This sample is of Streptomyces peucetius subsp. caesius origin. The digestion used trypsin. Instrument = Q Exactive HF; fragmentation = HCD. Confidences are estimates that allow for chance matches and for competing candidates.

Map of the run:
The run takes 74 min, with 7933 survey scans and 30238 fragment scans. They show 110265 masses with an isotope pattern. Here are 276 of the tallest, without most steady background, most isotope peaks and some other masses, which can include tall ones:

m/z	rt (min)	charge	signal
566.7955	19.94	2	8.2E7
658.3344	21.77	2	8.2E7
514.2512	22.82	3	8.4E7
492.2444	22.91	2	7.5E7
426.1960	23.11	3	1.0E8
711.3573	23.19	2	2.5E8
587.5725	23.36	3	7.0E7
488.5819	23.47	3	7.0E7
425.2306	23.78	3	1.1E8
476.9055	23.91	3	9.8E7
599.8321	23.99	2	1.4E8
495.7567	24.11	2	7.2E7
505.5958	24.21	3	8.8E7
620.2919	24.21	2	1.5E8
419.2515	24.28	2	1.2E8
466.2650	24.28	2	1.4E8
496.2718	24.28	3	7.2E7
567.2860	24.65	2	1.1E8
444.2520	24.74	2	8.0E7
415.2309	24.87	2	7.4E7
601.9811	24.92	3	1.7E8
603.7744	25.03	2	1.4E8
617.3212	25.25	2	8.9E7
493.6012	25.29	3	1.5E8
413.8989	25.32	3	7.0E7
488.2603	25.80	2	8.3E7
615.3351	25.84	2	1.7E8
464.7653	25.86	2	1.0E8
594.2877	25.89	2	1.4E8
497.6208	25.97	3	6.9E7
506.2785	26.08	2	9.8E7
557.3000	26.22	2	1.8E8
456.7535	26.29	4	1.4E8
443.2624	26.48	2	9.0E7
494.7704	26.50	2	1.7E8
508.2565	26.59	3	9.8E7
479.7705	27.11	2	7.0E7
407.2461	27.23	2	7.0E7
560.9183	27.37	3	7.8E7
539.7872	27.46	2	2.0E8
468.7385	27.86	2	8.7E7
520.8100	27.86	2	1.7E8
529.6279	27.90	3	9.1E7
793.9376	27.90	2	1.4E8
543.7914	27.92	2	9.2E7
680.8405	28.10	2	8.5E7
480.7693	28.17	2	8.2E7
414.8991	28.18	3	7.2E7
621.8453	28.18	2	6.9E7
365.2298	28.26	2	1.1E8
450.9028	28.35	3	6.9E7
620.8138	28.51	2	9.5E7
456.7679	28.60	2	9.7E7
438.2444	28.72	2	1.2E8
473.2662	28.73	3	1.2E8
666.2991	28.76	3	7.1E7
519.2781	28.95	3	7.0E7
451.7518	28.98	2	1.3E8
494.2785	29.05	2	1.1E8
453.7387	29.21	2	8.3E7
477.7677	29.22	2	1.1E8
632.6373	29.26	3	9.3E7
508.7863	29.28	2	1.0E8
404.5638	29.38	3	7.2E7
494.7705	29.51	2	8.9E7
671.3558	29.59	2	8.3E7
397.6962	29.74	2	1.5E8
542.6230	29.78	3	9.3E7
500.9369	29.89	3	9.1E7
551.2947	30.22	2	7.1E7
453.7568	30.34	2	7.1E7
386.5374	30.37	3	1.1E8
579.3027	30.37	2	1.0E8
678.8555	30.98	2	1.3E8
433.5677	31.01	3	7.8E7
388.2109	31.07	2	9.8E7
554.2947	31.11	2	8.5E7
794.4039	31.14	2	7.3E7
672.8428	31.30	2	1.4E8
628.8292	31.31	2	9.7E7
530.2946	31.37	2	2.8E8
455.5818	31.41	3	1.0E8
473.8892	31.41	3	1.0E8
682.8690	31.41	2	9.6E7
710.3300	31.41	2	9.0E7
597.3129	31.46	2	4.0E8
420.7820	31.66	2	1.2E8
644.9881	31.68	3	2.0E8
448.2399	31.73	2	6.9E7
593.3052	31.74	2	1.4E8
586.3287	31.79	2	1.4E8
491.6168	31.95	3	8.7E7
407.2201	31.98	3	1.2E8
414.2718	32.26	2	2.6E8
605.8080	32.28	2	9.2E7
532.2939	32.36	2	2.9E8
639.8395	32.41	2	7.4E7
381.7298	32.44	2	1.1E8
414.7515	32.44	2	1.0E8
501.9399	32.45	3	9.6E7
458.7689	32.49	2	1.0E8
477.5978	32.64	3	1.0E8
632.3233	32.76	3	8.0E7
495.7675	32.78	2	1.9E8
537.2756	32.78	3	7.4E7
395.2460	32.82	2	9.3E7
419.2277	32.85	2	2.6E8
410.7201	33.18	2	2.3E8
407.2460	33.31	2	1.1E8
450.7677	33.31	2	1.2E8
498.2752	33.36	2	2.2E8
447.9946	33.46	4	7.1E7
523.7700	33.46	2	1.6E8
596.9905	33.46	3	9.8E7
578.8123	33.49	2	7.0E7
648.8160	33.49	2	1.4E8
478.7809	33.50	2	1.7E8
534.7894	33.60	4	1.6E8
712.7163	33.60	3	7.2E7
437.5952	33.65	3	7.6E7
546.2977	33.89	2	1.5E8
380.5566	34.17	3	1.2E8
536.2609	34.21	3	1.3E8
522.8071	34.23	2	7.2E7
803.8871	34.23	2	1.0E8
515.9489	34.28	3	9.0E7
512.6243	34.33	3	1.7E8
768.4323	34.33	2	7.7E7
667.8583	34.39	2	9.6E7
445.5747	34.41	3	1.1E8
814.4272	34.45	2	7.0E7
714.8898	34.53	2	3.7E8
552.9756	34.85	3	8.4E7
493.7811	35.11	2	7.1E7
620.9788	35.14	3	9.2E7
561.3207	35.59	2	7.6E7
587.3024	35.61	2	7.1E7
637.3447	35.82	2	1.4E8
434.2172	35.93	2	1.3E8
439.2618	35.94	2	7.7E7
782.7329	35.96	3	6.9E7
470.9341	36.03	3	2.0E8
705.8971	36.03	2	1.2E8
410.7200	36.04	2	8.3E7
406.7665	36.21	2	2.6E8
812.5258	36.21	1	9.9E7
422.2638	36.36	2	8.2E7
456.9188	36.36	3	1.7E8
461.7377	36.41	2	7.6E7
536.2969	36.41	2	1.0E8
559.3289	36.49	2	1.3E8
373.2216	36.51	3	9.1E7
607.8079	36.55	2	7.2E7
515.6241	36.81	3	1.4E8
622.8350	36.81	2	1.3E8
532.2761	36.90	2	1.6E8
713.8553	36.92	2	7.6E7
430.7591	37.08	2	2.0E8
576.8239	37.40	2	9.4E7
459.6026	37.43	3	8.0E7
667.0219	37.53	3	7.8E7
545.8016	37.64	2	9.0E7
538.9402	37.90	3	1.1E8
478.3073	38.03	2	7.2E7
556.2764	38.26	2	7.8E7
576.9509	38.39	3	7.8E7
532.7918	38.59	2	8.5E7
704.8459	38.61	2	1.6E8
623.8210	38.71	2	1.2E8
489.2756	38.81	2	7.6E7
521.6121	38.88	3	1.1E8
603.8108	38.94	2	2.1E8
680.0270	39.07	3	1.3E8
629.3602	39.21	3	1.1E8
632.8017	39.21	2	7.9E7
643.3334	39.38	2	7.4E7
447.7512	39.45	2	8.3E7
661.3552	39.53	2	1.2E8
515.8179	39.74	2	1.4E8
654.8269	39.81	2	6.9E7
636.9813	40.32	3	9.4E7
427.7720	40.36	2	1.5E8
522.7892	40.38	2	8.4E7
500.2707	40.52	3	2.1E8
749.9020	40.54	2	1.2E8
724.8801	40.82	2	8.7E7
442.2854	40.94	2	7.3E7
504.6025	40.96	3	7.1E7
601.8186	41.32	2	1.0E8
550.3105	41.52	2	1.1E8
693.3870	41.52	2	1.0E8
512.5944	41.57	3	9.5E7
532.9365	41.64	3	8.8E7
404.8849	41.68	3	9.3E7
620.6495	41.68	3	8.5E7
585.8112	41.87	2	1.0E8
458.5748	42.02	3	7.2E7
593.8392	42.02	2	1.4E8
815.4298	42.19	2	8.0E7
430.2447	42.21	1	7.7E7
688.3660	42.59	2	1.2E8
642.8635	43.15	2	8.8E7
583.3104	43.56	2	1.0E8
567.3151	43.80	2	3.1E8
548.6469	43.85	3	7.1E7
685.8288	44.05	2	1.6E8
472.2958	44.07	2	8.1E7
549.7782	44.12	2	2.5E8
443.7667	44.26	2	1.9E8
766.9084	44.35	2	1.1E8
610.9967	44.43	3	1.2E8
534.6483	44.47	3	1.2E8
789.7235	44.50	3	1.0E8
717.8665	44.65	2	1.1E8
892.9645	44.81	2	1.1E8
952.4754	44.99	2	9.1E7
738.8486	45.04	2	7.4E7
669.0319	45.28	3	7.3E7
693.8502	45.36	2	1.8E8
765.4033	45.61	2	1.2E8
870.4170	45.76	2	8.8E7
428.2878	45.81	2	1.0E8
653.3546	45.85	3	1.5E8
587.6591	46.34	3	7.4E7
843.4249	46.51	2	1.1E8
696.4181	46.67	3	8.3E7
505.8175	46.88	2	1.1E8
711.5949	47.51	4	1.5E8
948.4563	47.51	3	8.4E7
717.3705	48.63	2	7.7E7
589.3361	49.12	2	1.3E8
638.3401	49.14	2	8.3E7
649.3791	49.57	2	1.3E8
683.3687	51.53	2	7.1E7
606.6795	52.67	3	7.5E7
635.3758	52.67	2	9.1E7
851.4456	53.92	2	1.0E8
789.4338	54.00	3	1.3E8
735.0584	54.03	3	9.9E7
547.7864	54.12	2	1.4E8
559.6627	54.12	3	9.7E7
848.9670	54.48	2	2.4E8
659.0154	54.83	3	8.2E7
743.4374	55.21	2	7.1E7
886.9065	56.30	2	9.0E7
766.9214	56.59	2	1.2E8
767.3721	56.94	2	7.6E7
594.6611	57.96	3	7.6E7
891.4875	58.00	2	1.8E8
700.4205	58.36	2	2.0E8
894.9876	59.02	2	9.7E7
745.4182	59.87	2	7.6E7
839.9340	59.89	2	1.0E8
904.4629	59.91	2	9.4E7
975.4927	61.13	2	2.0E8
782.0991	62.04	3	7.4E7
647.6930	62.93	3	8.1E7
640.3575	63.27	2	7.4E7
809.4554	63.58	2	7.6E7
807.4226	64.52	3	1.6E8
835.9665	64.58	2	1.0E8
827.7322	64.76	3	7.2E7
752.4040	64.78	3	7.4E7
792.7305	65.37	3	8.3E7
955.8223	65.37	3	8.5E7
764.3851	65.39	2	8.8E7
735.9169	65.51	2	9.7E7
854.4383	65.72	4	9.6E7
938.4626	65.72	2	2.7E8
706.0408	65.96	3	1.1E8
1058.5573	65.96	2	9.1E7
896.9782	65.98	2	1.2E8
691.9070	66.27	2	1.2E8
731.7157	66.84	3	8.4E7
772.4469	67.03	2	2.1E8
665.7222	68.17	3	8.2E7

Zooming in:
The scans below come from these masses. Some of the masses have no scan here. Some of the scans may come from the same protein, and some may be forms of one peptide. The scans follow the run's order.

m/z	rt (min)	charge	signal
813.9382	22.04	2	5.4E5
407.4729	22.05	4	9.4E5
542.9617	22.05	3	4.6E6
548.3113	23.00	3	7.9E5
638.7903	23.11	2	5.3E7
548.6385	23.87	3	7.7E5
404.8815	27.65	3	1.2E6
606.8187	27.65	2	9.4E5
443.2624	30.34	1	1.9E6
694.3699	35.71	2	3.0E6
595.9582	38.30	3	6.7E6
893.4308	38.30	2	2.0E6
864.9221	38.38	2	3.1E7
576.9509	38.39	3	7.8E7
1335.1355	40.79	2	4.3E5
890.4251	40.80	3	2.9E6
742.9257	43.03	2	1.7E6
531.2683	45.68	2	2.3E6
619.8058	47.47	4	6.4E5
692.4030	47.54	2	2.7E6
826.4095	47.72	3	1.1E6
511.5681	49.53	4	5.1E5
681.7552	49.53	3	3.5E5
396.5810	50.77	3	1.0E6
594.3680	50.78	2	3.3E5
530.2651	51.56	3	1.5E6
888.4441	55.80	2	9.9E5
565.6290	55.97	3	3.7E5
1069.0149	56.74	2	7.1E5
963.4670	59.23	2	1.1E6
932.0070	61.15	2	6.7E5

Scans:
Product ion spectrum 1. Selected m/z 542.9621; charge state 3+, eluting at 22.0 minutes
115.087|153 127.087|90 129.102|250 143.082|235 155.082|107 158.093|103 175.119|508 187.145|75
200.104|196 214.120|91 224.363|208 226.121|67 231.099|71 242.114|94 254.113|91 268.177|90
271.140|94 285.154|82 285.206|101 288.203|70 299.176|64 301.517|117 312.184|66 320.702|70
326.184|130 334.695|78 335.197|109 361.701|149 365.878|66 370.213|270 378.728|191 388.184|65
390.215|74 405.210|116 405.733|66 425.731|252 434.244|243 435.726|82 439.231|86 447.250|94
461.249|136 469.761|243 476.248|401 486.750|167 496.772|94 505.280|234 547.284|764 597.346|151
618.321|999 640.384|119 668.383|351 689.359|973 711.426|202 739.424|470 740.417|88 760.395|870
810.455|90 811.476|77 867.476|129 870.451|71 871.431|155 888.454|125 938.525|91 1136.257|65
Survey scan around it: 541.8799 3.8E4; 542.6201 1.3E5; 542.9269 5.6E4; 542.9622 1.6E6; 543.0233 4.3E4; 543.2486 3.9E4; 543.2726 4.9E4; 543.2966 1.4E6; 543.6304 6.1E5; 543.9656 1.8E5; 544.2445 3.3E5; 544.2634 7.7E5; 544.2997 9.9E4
Assignment: KRPGSAAAQAAAAATER (near certain, 99%)
What each peak is: y1 (175.12); y3 (405.21); y4 (476.25); y5 (547.28); y6 (618.32); y7 (689.36); y8 (760.40); y9 (888.45); b2 (285.21); b6 (597.35); b6++ (299.18); b7 (668.38); b7++ (334.70); b8 (739.42); b8++ (370.21); b9 (867.48); b9++ (434.24); b10 (938.53); b10++ (469.76); b11++ (505.28); y1-NH3 (158.09); y3-NH3 (388.18); y9-H2O (870.45); y9-NH3 (871.43); y9-H2O++ (435.73); b2-NH3 (268.18); b7-NH3++ (326.18); b8-NH3++ (361.70); b9-NH3++ (425.73); b10-NH3++ (461.25); b11-NH3++ (496.77); a8 (711.43); internal AA-CO (115.09); internal PG-CO (127.09); internal AA (143.08); internal PG (155.08); internal AQ (200.10); internal AAA (214.12); internal TE (231.10); internal PGS (242.11); internal AAQ (271.14); internal AAAA (285.15)

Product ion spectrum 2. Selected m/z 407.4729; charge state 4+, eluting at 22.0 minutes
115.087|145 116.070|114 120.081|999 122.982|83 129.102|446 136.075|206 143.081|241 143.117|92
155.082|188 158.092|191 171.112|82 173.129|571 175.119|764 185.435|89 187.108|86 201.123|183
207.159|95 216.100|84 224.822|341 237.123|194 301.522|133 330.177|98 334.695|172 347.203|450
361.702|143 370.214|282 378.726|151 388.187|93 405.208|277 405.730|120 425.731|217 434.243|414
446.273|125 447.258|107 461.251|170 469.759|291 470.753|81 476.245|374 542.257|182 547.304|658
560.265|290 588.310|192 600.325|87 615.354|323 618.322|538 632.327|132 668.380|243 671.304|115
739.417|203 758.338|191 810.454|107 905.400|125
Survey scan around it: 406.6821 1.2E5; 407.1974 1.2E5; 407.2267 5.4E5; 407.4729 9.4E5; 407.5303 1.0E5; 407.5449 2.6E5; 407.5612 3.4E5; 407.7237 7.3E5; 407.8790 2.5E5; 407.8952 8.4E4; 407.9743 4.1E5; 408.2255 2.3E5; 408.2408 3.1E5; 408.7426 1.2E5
Same neutral mass as scan 1, at another charge and at about the same time. Recurring here: scan 1's b8, b8++, b9++, b10++, y1, y3, y4 and y6.
Assignment: KRPGSAAAQAAAAATER (near certain, 99%)
What each peak is: y1 (175.12); y3 (405.21); y4 (476.25); y6 (618.32); b7 (668.38); b7++ (334.70); b8 (739.42); b8++ (370.21); b9++ (434.24); b10++ (469.76); y1-NH3 (158.09); y3-NH3 (388.19); b8-NH3++ (361.70); b9-NH3++ (425.73); b10-NH3++ (461.25)

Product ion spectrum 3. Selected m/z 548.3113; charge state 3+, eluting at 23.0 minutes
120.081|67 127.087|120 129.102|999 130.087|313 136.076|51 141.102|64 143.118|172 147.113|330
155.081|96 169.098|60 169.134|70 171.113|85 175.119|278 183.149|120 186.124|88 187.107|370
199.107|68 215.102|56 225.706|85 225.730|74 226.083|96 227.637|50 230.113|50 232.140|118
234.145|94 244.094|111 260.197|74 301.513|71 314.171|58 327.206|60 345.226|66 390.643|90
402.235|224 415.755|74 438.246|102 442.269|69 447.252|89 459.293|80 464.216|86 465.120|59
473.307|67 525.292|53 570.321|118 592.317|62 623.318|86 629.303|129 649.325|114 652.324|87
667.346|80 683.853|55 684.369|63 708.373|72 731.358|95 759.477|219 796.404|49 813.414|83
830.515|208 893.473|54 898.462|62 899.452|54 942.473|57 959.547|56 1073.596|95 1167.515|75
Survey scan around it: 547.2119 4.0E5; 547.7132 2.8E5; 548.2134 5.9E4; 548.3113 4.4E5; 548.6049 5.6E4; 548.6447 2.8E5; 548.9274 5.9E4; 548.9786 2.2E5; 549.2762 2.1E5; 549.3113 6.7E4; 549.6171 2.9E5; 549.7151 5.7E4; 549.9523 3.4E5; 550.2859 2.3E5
Assignment: KVDVQNEAGTKNVIK (near certain, 99%)
What each peak is: y1 (147.11); y2 (260.20); y4 (473.31); y7 (759.48); y8 (830.52); y8++ (415.76); y9 (959.55); y10 (1073.60); y13++ (708.37); b4 (442.27); b5 (570.32); b6 (684.37); b7 (813.41); y1-H2O (129.10); y1-NH3 (130.09); y11-H2O++ (592.32); b6-NH3 (667.35); b13-NH3++ (683.85); internal AGT (230.11); internal VDV (314.17)

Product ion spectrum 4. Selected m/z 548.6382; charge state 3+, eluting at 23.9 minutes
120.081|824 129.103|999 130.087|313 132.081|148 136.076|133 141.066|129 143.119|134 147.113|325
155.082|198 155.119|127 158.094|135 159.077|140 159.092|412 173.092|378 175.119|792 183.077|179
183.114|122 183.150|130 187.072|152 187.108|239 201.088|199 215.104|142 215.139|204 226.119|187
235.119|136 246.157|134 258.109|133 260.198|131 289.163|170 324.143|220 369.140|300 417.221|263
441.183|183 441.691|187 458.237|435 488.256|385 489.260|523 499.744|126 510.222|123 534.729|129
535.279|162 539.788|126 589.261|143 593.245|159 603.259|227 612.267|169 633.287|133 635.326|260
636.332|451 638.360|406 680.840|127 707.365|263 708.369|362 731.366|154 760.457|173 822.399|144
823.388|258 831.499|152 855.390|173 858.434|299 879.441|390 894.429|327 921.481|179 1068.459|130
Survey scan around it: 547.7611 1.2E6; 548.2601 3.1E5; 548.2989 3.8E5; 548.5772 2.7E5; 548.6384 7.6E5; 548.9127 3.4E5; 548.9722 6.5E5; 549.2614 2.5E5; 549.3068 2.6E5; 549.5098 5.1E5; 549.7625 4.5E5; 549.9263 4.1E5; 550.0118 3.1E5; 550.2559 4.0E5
Against scan 3, this peptide measures about 0.98 Da heavier. The peaks in common include scan 3's y1 and y2. Shifted by that mass: that scan's y7 to 760.46, y8 to 831.50.
Assignment: KVDVQNEAGTKN(deam)VIK (toss-up, 55%) or something unlisted (toss-up, 45%)
What each peak is: y1 (147.11); y2 (260.20); y7 (760.46); y8 (831.50); y1-H2O (129.10); y1-NH3 (130.09)

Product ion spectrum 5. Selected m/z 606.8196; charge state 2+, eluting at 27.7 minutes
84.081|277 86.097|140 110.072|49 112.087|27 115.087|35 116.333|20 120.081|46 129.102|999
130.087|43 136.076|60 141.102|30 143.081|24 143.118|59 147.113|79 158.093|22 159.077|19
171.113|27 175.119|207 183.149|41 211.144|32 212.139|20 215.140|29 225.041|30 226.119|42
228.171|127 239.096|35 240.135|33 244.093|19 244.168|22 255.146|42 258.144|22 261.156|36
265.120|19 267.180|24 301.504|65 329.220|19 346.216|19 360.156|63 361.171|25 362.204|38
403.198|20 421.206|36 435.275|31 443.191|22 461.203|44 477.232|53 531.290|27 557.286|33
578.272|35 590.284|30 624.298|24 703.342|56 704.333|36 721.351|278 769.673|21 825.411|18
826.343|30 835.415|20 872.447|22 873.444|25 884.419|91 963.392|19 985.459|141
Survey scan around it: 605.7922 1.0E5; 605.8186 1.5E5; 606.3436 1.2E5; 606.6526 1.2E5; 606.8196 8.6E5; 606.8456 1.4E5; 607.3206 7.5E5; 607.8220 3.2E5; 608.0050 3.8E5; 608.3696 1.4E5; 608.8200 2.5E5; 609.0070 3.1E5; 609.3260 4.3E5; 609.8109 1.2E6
Assignment: VKTYPFDTNK (near certain, 99%)
What each peak is: y1 (147.11); y2 (261.16); y3 (362.20); y4 (477.23); y5 (624.30); y6 (721.35); y7 (884.42); y8 (985.46); y9++ (557.29); b2 (228.17); b3 (329.22); y1-H2O (129.10); y1-NH3 (130.09); y6-H2O (703.34); y6-NH3 (704.33); b2-NH3 (211.14); internal PFD (360.16); internal PFDT (461.20); imm. K-NH3 (84.08); imm. F (120.08); imm. Y (136.08)

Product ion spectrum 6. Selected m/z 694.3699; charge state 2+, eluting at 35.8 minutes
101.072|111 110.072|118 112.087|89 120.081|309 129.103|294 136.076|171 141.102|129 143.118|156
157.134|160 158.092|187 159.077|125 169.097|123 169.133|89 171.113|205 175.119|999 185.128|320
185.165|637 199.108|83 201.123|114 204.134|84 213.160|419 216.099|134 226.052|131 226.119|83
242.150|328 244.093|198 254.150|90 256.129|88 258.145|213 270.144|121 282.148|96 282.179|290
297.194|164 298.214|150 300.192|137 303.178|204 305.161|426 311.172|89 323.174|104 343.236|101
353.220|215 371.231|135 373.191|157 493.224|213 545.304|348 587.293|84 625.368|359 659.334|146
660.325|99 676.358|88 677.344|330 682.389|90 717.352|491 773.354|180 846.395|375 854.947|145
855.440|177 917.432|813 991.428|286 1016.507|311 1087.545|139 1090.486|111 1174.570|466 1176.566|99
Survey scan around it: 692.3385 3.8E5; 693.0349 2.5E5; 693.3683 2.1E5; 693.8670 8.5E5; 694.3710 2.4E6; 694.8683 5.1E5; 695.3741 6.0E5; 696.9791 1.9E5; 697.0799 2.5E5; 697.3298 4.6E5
Assignment: VLSAVAEGDLEQR selected as M+1 (near certain, 99%)
What each peak is: y1 (175.12); y2 (303.18); y4 (545.30); y5 (660.33); y6 (717.35); y7 (846.40); y8 (917.43); y9 (1016.51); y10 (1087.55); y11 (1174.57); b2 (213.16); b3 (300.19); b4 (371.23); y1-NH3 (158.09); b3-H2O (282.18); b4-H2O (353.22); a2 (185.17); a4 (343.24); internal AV-CO (143.12); internal SA (159.08); internal AV (171.11); internal LS (201.12); internal AVA (242.15); internal SAV (258.15); imm. Q (101.07); imm. R-NH3 (112.09)

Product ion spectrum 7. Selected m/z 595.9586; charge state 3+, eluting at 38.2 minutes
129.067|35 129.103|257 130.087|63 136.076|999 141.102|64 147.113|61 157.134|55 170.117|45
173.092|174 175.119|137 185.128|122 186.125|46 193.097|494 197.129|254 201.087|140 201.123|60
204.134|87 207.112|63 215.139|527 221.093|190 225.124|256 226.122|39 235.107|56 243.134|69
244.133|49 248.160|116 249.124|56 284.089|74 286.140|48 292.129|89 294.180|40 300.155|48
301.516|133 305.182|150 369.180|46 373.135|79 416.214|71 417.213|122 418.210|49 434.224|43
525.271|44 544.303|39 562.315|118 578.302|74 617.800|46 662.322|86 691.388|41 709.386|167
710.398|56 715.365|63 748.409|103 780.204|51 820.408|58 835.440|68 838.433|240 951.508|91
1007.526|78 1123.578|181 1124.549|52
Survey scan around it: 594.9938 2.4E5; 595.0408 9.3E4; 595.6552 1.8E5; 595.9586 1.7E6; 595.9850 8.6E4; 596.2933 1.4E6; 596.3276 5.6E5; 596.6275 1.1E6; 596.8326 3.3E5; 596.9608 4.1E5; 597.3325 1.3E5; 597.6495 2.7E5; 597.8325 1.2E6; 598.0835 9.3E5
Assignment: ELGYAEGDIEFKE(cam)TK (likely, 70%) or something unlisted (long shot, 30%)
What each peak is: y1 (147.11); y2 (248.16); y3 (434.22); y4 (562.32); y5 (709.39); y6 (838.43); y7 (951.51); y11++ (662.32); b2 (243.13); b3 (300.16); y1-H2O (129.10); y1-NH3 (130.09); y3-H2O (416.21); y4-H2O (544.30); y6-H2O (820.41); y10-H2O++ (617.80); b2-H2O (225.12); a2 (215.14); internal AE-CO (173.09); internal GY-CO (193.10); internal AE (201.09); internal YA-CO (207.11); internal GY (221.09); internal YA (235.11); internal GDI (286.14); internal GYA (292.13); internal AEGD (373.14); imm. Y (136.08)

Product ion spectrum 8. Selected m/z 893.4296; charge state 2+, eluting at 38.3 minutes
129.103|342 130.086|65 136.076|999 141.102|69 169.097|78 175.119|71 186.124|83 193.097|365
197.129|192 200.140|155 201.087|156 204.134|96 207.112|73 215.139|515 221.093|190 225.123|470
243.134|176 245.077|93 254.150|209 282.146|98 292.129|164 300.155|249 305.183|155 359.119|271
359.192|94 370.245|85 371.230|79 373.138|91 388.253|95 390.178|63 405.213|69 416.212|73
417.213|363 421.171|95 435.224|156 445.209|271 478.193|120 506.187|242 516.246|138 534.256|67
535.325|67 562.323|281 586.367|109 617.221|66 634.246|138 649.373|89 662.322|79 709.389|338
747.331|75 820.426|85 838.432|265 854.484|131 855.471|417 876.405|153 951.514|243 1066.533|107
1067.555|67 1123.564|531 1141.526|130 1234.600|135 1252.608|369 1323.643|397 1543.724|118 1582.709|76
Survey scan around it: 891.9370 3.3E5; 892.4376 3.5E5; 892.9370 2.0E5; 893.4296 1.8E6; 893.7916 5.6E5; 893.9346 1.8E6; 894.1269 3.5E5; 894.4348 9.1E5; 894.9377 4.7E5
Assignment: no confident match

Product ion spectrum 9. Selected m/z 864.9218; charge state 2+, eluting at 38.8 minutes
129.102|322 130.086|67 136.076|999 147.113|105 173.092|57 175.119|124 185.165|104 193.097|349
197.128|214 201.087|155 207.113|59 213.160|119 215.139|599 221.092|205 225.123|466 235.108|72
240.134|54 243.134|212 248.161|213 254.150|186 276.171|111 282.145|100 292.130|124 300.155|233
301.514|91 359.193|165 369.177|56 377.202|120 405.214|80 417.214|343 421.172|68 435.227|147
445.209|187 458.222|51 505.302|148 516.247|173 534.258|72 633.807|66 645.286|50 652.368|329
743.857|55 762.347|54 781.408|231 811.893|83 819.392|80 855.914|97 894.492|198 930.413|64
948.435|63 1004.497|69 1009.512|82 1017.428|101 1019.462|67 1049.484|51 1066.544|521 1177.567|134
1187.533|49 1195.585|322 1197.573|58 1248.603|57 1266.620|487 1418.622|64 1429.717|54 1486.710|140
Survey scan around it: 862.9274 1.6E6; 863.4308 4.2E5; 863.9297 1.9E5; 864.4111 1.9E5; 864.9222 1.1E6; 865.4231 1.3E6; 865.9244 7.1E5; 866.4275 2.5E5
Assignment: ELGYAEGDIEFKETK (near certain, 99%)
What each peak is: y1 (147.11); y2 (248.16); y3 (377.20); y4 (505.30); y5 (652.37); y6 (781.41); y7 (894.49); y8 (1009.51); y9 (1066.54); y10 (1195.59); y11 (1266.62); y11++ (633.81); y13 (1486.71); y13++ (743.86); b2 (243.13); b3 (300.16); b5 (534.26); b9 (948.44); y1-H2O (129.10); y1-NH3 (130.09); y3-H2O (359.19); y10-H2O (1177.57); y11-H2O (1248.60); b2-H2O (225.12); b3-H2O (282.15); b4-H2O (445.21); b5-H2O (516.25); b6-H2O (645.29); b9-H2O (930.41); a2 (215.14); precursor-H2O++ (855.91); internal AE-CO (173.09); internal GY-CO (193.10); internal AE (201.09); internal YA-CO (207.11); internal GY (221.09); internal YA (235.11); internal FK (276.17); internal GYA (292.13); internal EFK (405.21); internal GYAE (421.17); imm. Y (136.08)

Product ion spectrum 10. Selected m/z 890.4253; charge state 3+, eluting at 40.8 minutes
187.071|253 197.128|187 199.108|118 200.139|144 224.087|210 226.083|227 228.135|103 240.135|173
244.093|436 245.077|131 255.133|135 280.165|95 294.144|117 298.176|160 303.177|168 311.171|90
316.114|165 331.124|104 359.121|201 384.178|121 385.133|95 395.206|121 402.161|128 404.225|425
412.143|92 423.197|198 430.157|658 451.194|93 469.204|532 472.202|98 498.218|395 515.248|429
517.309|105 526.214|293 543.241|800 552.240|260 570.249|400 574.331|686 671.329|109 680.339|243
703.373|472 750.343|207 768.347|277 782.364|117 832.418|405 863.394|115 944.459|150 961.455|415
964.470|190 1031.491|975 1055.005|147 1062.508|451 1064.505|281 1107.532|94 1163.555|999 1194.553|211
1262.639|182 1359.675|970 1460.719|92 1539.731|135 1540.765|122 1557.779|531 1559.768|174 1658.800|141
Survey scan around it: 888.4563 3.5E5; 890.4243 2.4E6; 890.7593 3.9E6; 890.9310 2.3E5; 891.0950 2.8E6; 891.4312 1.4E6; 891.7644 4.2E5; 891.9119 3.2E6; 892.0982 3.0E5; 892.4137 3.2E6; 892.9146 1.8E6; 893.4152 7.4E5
Assignment: ADENIPAAGGDTPTPVTTEEEGLTQR (near certain, 99%)
What each peak is: y2 (303.18); y3 (404.23); y4 (517.31); y5 (574.33); y6 (703.37); y7 (832.42); y8 (961.46); y9 (1062.51); y10 (1163.56); y12 (1359.68); y12++ (680.34); y13 (1460.72); y14 (1557.78); y18++ (944.46); b2 (187.07); b3 (316.11); b4 (430.16); b5 (543.24); b8 (782.36); y12-H2O++ (671.33); y21-H2O++ (1055.01); b4-H2O (412.14); b5-NH3 (526.21); a4 (402.16); a5 (515.25); internal PV (197.13); internal TP (199.11); internal NI-CO (200.14); internal EN-H2O (226.08); internal NI (228.14); internal PAA (240.14); internal EN (244.09); internal DE (245.08); internal TPV-H2O (280.17); internal TPV (298.18); internal GGDT (331.12); internal DEN (359.12); internal PAAGGD (469.20); internal DENI (472.20)

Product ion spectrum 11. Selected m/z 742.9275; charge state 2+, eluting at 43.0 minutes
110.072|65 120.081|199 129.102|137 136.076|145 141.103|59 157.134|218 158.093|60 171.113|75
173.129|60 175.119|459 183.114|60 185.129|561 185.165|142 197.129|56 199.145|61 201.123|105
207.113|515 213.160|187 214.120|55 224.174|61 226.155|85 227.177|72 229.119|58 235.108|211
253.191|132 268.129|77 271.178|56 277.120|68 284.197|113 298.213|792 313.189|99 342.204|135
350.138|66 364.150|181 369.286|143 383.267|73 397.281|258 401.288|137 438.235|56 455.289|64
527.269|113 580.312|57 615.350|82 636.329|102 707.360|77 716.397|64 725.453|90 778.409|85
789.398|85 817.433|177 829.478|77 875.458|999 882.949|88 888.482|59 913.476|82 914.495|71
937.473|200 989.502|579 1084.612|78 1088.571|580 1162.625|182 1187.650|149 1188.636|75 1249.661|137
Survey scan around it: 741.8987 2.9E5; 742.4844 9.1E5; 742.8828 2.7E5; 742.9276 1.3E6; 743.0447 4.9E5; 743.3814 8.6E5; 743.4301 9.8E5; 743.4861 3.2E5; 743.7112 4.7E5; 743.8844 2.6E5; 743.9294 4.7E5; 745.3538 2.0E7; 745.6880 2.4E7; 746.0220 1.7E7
Assignment: ALLVVNPAATTTSAR (near certain, 99%)
From: Diacylglycerol kinase family protein (OGH68_24515, A0ABY6IBD7)
What each peak is: y1 (175.12); y6 (636.33); y8 (778.41); y9 (875.46); y9++ (438.24); y10 (989.50); y11 (1088.57); y12 (1187.65); b2 (185.13); b3 (298.21); b4 (397.28); y1-NH3 (158.09); a2 (157.13); a4 (369.29); internal LV-CO (185.17); internal VV (199.15); internal LV (213.16); internal VN (214.12); internal LL (227.18); internal VVN (313.19)

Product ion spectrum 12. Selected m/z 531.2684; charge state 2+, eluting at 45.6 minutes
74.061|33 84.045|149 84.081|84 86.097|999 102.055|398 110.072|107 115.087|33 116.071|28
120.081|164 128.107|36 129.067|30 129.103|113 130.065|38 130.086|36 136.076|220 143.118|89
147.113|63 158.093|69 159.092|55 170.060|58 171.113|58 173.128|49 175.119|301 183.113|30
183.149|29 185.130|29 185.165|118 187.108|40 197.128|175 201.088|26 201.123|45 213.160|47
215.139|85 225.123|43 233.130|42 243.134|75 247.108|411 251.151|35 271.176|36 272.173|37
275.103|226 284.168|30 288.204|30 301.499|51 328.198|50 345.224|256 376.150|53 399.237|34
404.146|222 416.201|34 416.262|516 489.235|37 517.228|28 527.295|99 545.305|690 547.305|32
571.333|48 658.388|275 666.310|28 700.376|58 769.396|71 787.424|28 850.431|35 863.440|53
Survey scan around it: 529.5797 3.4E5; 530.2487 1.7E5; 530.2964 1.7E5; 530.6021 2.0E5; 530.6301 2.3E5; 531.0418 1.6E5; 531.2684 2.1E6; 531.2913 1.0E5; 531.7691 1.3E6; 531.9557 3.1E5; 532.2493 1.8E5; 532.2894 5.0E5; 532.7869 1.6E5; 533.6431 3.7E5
Assignment: unassigned

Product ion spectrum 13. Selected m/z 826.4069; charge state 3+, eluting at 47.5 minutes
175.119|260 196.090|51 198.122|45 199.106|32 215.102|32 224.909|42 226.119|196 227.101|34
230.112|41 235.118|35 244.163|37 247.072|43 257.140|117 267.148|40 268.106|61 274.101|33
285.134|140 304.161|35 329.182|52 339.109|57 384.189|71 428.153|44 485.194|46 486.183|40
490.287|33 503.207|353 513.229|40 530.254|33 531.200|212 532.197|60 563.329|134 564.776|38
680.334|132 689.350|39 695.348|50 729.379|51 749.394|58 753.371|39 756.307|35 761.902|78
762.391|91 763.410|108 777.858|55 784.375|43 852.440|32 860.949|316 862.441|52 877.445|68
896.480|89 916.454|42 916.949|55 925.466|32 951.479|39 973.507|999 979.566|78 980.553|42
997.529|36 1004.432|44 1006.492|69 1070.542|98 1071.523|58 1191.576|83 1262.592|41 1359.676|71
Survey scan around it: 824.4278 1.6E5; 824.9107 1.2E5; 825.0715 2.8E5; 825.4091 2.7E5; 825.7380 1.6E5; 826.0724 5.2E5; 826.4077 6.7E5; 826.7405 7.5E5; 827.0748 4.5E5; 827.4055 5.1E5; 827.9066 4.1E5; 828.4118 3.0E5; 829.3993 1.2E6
Assignment: MDFHPQPTPGAARPWAFPAPER selected as M+1 (very likely, 90%)
What each peak is: y1 (175.12); y2 (304.16); y8 (973.51); y9 (1070.54); y14++ (761.90); y16++ (860.95); b2 (247.07); b4 (531.20); b6 (756.31); y3-NH3 (384.19); y14-NH3++ (753.37); y16-NH3++ (852.44); y17-NH3++ (916.45); a4 (503.21); internal PQ-CO (198.12); internal PT (199.11); internal PQ (226.12); internal PE (227.10); internal HP (235.12); internal FH-CO (257.14); internal FH (285.13); y17-NH3++ isotope (916.95)

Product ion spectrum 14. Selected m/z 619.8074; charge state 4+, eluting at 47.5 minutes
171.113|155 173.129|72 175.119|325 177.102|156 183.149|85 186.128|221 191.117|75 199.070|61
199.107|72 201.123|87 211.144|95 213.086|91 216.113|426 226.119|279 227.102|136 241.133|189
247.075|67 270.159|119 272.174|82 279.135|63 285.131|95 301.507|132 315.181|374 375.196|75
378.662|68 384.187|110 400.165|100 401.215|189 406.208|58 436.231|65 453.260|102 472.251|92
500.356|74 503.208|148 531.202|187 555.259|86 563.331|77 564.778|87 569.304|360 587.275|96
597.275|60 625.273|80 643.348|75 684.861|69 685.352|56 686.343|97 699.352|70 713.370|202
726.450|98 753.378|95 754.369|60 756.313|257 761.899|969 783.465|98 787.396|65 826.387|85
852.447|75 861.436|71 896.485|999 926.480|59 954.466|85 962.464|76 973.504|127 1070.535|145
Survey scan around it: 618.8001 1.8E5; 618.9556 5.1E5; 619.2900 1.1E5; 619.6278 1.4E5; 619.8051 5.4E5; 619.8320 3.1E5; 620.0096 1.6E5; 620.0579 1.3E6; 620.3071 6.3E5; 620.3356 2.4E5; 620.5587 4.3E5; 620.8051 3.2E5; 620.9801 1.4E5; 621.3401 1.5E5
Assignment: MDFHPQPTPGAARPWAFPAPER (near certain, 99%)
What each peak is: y1 (175.12); y3 (401.22); y4 (472.25); y5 (569.30); y9 (1070.54); y12++ (684.86); y13++ (713.37); y14++ (761.90); b2 (247.08); b4 (531.20); b6 (756.31); b6++ (378.66); y3-NH3 (384.19); y6-NH3 (699.35); y14-NH3++ (753.38); a4 (503.21); internal PGA (226.12); internal DFH (400.17); internal PGAAR (453.26)

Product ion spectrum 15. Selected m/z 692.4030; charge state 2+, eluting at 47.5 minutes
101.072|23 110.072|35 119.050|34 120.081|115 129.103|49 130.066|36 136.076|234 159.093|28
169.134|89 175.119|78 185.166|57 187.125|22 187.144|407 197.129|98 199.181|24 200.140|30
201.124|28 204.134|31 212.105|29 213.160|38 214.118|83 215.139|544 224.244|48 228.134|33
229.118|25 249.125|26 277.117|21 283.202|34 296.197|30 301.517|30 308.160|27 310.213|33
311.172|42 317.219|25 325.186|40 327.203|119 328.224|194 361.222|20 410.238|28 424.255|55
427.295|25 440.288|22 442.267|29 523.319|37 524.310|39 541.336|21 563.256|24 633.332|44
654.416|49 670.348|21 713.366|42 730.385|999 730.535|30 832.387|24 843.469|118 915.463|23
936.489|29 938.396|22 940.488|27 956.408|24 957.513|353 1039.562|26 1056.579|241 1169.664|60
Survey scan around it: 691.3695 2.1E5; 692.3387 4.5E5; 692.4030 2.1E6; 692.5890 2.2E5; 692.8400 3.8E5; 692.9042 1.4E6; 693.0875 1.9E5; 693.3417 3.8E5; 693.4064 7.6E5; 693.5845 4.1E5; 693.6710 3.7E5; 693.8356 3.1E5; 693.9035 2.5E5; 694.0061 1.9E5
Assignment: TLIVNLPGSTGGVR (near certain, 99%)
From: MogA/MoaB family molybdenum cofactor biosynthesis protein (OGH68_14985, A0ABY6I6N7)
What each peak is: y1 (175.12); y7 (633.33); y8 (730.39); y9 (843.47); y10 (957.51); y11 (1056.58); y12 (1169.66); b2 (215.14); b3 (328.22); b4 (427.30); b5 (541.34); b6 (654.42); y8-NH3 (713.37); y10-NH3 (940.49); y11-NH3 (1039.56); b2-H2O (197.13); b3-H2O (310.21); b5-H2O (523.32); b5-NH3 (524.31); a2 (187.14); internal IV-CO (185.17); internal NL-CO (200.14); internal IV (213.16); internal VN (214.12); internal NL (228.13); internal NLP (325.19); internal IVN (327.20); internal VNLP (424.26); internal LIVN (440.29)

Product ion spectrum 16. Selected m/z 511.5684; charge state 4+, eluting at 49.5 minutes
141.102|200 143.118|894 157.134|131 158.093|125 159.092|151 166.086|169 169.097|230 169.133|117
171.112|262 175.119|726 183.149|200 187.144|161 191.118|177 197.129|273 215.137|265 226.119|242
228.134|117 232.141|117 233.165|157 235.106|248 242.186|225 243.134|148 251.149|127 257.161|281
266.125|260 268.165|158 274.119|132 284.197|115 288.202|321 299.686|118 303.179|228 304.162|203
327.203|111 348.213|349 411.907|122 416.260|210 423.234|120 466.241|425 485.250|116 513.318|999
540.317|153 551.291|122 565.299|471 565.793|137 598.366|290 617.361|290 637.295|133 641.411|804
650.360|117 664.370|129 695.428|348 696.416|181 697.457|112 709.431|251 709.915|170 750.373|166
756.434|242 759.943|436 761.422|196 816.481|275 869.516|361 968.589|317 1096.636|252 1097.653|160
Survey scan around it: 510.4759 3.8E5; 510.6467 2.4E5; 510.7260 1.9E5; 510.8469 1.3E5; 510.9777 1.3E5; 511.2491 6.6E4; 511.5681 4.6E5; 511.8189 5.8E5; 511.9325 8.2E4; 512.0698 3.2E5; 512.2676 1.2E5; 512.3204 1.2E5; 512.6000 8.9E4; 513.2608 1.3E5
Assignment: IKGIITALHQVLDKPQIR (near certain, 99%)
From: ferredoxin--NADP(+) reductase (OGH68_11430, A0ABY6I740)
What each peak is: y1 (175.12); y2 (288.20); y3 (416.26); y4 (513.32); y4++ (257.16); y5 (641.41); y6 (756.43); y7 (869.52); y8 (968.59); y9 (1096.64); y10++ (617.36); y10+++ (411.91); y13++ (759.94); y14++ (816.48); b2 (242.19); b7 (697.46); y1-NH3 (158.09); y9-NH3++ (540.32); b3-H2O++ (141.10); internal GI-CO (143.12); internal GI (171.11); internal IT-CO (187.14); internal IT-H2O (197.13); internal IT (215.14); internal PQ (226.12); internal QV (228.13); internal LH (251.15); internal HQ (266.13); internal GII (284.20); internal TALH (423.23)

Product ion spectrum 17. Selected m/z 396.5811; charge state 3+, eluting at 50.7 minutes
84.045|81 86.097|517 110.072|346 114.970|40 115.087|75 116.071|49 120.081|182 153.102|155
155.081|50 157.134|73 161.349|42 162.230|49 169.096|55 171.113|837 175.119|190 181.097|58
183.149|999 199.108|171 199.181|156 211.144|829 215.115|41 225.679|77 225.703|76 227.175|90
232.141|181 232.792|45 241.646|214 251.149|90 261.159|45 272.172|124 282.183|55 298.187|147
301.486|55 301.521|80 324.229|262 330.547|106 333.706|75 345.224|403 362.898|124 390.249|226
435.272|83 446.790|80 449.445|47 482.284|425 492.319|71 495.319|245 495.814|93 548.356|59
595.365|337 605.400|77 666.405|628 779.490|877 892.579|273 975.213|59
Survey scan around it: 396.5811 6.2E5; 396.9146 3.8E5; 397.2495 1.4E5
Assignment: TPPLLALHLGR (near certain, 99%)
From: Daunorubicin-doxorubicin polyketide synthase (dpsF, Q54811)
What each peak is: y1 (175.12); y2 (232.14); y3 (345.22); y4 (482.28); y4++ (241.65); y5 (595.37); y5++ (298.19); y6 (666.41); y6++ (333.71); y7 (779.49); y7++ (390.25); y8 (892.58); y8++ (446.79); y9++ (495.32); y9+++ (330.55); y10+++ (362.90); b2 (199.11); y2-NH3 (215.12); b2-H2O (181.10); a2 (171.11); internal PL-CO (183.15); internal LL-CO (199.18); internal PL (211.14); internal LL (227.18); internal LH (251.15); internal PLL (324.23); internal LALH (435.27); internal PPLLA (492.32); internal PPLLAL (605.40); imm. L/I (86.10); imm. H (110.07)

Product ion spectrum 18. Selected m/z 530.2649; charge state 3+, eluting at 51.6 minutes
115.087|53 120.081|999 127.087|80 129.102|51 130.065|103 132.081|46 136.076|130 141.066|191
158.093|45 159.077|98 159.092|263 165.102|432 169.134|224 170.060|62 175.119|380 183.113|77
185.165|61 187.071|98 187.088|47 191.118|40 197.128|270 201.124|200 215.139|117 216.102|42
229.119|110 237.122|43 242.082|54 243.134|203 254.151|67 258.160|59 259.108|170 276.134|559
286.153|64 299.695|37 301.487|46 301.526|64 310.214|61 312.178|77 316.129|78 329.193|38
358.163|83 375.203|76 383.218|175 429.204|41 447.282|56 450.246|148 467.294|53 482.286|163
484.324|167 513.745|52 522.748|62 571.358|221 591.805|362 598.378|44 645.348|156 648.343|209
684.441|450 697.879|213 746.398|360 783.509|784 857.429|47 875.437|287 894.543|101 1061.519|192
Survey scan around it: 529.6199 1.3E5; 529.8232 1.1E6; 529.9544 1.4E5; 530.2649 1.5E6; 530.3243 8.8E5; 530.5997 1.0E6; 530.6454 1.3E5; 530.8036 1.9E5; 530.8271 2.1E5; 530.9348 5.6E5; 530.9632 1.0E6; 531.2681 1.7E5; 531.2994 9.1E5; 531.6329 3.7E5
Assignment: ADLEVWETYVAHR (near certain, 99%)
What each peak is: y1 (175.12); y2 (312.18); y3 (383.22); y4 (482.29); y5 (645.35); y6 (746.40); y7 (875.44); y8 (1061.52); b2 (187.07); b4 (429.20); y1-NH3 (158.09); y7-H2O (857.43); y8-NH3++ (522.75); a2 (159.08); internal DLE (358.16); imm. Y (136.08); imm. W (159.09)

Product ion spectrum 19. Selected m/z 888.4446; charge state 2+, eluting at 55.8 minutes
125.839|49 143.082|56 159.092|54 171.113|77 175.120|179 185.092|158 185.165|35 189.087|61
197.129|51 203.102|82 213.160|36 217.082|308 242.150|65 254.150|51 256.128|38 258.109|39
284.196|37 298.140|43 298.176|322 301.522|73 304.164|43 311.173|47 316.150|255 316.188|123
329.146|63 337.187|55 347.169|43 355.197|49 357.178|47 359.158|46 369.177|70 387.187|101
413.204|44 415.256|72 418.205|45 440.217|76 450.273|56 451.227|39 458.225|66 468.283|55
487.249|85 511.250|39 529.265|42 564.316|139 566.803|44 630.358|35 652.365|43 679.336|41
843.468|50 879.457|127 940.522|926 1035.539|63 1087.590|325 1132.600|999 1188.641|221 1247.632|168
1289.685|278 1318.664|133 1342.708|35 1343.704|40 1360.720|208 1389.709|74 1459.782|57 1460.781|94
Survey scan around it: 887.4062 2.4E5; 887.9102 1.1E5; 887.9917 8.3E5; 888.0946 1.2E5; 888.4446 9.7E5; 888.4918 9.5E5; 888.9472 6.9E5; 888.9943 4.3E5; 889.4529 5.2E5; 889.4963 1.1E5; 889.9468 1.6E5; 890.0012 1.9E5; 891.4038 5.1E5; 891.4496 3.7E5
Assignment: SEVAAADPGVSIDLFER (near certain, 99%)
From: ferredoxin--NADP(+) reductase (OGH68_11430, A0ABY6I740)
What each peak is: y1 (175.12); y2 (304.16); y3 (451.23); y4 (564.32); y5 (679.34); y7 (879.46); y9 (1035.54); y10 (1132.60); y10++ (566.80); y11 (1247.63); y12 (1318.66); y13 (1389.71); b2 (217.08); b3 (316.15); b4 (387.19); b5 (458.23); b6 (529.27); b3-H2O (298.14); b4-H2O (369.18); b5-H2O (440.22); b6-H2O (511.25); a2 (189.09); internal AA (143.08); internal VA (171.11); internal VAA (242.15); internal PGV (254.15); internal AAD (258.11); internal AAAD (329.15)

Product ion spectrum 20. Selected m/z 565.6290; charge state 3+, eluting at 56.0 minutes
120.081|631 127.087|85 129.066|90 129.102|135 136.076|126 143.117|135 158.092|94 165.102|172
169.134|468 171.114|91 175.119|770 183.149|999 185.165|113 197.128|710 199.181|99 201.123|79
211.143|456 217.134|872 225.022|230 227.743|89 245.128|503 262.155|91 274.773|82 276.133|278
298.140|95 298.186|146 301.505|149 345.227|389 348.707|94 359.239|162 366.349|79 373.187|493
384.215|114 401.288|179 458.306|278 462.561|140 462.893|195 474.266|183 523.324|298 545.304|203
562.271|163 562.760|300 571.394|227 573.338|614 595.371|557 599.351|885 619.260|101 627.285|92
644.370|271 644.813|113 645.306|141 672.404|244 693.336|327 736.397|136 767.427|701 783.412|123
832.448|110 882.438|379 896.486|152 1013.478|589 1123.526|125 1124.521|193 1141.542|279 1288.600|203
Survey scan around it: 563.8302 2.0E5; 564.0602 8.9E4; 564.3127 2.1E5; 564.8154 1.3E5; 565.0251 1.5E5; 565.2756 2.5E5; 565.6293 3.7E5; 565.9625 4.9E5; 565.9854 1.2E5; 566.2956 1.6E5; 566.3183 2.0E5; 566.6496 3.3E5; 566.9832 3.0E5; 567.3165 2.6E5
Assignment: VPLPFQMDGDHLGLR (near certain, 99%)
From: Diacylglycerol kinase family protein (OGH68_24515, A0ABY6IBD7)
What each peak is: y1 (175.12); y3 (345.23); y4 (458.31); y5 (595.37); y5++ (298.19); y7 (767.43); y7++ (384.22); y8 (882.44); y9 (1013.48); y10 (1141.54); y11 (1288.60); y11++ (644.81); y12++ (693.34); y12+++ (462.56); b2 (197.13); y1-NH3 (158.09); y10-H2O (1123.53); y10-NH3 (1124.52); y10-H2O++ (562.27); y10-NH3++ (562.76); a2 (169.13); internal LG-CO (143.12); internal LG (171.11); internal PL-CO (183.15); internal PL (211.14); internal PF-CO (217.13); internal PF (245.13); internal FQ (276.13); internal PFQ (373.19); imm. F (120.08); y12+++ isotope (462.89)

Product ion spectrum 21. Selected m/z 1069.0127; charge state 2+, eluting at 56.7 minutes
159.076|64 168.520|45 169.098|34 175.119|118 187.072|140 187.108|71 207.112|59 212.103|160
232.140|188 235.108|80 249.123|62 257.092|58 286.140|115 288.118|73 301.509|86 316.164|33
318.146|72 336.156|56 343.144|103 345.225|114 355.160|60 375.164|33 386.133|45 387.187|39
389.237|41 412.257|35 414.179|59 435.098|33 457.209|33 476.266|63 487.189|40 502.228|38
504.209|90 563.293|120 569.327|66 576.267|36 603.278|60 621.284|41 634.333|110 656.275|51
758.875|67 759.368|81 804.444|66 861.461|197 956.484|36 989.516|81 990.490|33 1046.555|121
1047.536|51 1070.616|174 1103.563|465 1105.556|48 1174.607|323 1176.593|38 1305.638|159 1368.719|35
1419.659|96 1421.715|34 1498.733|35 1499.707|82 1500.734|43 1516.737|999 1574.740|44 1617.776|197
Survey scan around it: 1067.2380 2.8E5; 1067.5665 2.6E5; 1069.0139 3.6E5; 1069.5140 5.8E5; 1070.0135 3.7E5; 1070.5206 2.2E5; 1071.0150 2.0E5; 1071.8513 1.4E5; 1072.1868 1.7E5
Assignment: GEVSFTPNMAGGQGGLASMIGR (near certain, 99%)
What each peak is: y1 (175.12); y2 (232.14); y3 (345.23); y4 (476.27); y5 (563.29); y6 (634.33); y8 (804.44); y9 (861.46); y10 (989.52); y11 (1046.56); y12 (1103.56); y13 (1174.61); y14 (1305.64); y16 (1516.74); y16++ (758.88); y17 (1617.78); b2 (187.07); b3 (286.14); b6 (621.28); b17 (1574.74); y16-H2O (1498.73); y16-NH3 (1499.71); b4-H2O (355.16); b5-H2O (502.23); b6-H2O (603.28); a2 (159.08); internal VS-H2O (169.10); internal VS (187.11); internal SF-CO (207.11); internal PN (212.10); internal SF (235.11); internal FT (249.12); internal SFT-H2O (318.15); internal SFT (336.16); internal PNM (343.14); internal PNMA (414.18)

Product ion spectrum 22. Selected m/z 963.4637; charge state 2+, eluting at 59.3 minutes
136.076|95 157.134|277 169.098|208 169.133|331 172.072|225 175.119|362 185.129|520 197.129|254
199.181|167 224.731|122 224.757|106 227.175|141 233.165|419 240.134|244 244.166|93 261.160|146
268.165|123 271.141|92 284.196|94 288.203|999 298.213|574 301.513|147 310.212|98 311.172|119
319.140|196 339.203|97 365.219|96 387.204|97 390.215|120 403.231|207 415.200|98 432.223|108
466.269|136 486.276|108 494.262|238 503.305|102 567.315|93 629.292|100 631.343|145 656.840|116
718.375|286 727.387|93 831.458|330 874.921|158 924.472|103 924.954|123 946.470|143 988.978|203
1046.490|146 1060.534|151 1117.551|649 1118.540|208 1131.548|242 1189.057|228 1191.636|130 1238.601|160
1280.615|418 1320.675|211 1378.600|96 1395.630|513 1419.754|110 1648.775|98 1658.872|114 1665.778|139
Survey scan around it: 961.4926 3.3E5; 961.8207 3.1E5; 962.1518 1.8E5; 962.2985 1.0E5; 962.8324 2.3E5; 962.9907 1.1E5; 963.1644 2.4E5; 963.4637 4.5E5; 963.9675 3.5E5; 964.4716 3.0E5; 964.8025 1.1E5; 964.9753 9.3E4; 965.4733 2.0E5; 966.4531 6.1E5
Assignment: LFGNVDYGNDLSLDDLR (near certain, 99%)
From: ferredoxin--NADP(+) reductase (OGH68_11430, A0ABY6I740)
What each peak is: y1 (175.12); y2 (288.20); y3 (403.23); y5 (631.34); y6 (718.38); y7 (831.46); y9 (1060.53); y10 (1117.55); y11 (1280.62); y12 (1395.63); y15 (1665.78); b2 (261.16); b4 (432.22); b4-NH3 (415.20); b6-NH3 (629.29); a2 (233.17); internal GN (172.07); internal GNV (271.14); internal FGN (319.14); imm. Y (136.08)

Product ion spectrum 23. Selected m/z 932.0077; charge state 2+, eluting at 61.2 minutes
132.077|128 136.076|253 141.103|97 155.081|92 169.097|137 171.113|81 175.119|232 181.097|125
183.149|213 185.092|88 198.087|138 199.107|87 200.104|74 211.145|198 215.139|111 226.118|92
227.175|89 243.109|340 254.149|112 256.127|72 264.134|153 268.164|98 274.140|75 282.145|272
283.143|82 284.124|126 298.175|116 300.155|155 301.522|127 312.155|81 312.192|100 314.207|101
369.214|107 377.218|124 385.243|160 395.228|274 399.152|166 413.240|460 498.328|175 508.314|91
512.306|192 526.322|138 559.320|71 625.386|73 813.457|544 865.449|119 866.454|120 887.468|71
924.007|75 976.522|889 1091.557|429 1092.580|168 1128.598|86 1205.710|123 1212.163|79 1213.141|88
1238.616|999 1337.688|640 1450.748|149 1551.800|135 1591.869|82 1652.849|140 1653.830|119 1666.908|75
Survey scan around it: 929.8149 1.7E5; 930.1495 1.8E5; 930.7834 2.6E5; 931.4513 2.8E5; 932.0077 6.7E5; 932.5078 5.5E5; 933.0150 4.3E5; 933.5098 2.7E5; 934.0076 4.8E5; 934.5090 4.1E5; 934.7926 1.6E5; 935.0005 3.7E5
Assignment: LPTTLVFDYPNATALAR (near certain, 99%)
What each peak is: y1 (175.12); y8 (813.46); y9 (976.52); y10 (1091.56); y11 (1238.62); y12 (1337.69); y13 (1450.75); y14 (1551.80); y15 (1652.85); b2 (211.15); b3 (312.19); b4 (413.24); b5 (526.32); b6 (625.39); y16-H2O++ (866.45); b4-H2O (395.23); b5-H2O (508.31); a2 (183.15); a4 (385.24); a5 (498.33); internal PT-CO (171.11); internal PT-H2O (181.10); internal PT (199.11); internal TL (215.14); internal PTT-H2O (282.15); internal PTT (300.16); internal TLV (314.21); internal PTTLV (512.31); imm. Y (136.08)

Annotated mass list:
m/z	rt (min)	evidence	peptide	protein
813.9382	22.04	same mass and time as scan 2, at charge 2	KRPGSAAAQAAAAATER	-
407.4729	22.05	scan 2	KRPGSAAAQAAAAATER	-
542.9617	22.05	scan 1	KRPGSAAAQAAAAATER	-
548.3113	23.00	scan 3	KVDVQNEAGTKNVIK	-
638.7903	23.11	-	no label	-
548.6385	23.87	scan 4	KVDVQNEAGTKN(deam)VIK (uncertain)	-
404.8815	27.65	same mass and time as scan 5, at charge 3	VKTYPFDTNK	-
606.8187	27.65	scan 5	VKTYPFDTNK	-
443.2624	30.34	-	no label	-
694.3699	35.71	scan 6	VLSAVAEGDLEQR selected as M+1	-
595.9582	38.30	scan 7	ELGYAEGDIEFKE(cam)TK (uncertain)	-
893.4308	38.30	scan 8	no label	-
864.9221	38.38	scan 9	ELGYAEGDIEFKETK	-
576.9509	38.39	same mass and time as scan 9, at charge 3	ELGYAEGDIEFKETK	-
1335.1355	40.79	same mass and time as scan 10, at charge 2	ADENIPAAGGDTPTPVTTEEEGLTQR	-
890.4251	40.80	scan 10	ADENIPAAGGDTPTPVTTEEEGLTQR	-
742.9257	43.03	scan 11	ALLVVNPAATTTSAR	Diacylglycerol kinase family protein (A0ABY6IBD7)
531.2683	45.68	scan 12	no label	-
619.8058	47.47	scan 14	MDFHPQPTPGAARPWAFPAPER	-
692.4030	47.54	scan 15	TLIVNLPGSTGGVR	MogA/MoaB family molybdenum cofactor biosynthesis protein (A0ABY6I6N7)
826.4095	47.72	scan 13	MDFHPQPTPGAARPWAFPAPER selected as M+1	-
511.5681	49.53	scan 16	IKGIITALHQVLDKPQIR	ferredoxin--NADP(+) reductase (A0ABY6I740)
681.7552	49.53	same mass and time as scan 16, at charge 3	IKGIITALHQVLDKPQIR	ferredoxin--NADP(+) reductase (A0ABY6I740)
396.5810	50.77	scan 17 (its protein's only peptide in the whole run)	TPPLLALHLGR	dpsF (rests on one peptide)
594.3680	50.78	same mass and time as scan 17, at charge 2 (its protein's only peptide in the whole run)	TPPLLALHLGR	dpsF (rests on one peptide)
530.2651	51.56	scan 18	ADLEVWETYVAHR	-
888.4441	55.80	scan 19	SEVAAADPGVSIDLFER	ferredoxin--NADP(+) reductase (A0ABY6I740)
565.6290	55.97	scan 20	VPLPFQMDGDHLGLR	Diacylglycerol kinase family protein (A0ABY6IBD7)
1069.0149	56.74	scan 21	GEVSFTPNMAGGQGGLASMIGR	-
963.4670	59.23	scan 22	LFGNVDYGNDLSLDDLR	ferredoxin--NADP(+) reductase (A0ABY6I740)
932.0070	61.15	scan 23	LPTTLVFDYPNATALAR	-

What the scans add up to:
- Scans 11 and 20: 2 peptides of Diacylglycerol kinase family protein (OGH68_24515, A0ABY6IBD7). These scans cover residues 3-17 and 292-306 of its 322 residues.
- Scans 16, 19 and 22: 3 peptides of ferredoxin--NADP(+) reductase (OGH68_11430, A0ABY6I740). These scans cover residues 26-42 and 61-95 of its 455 residues.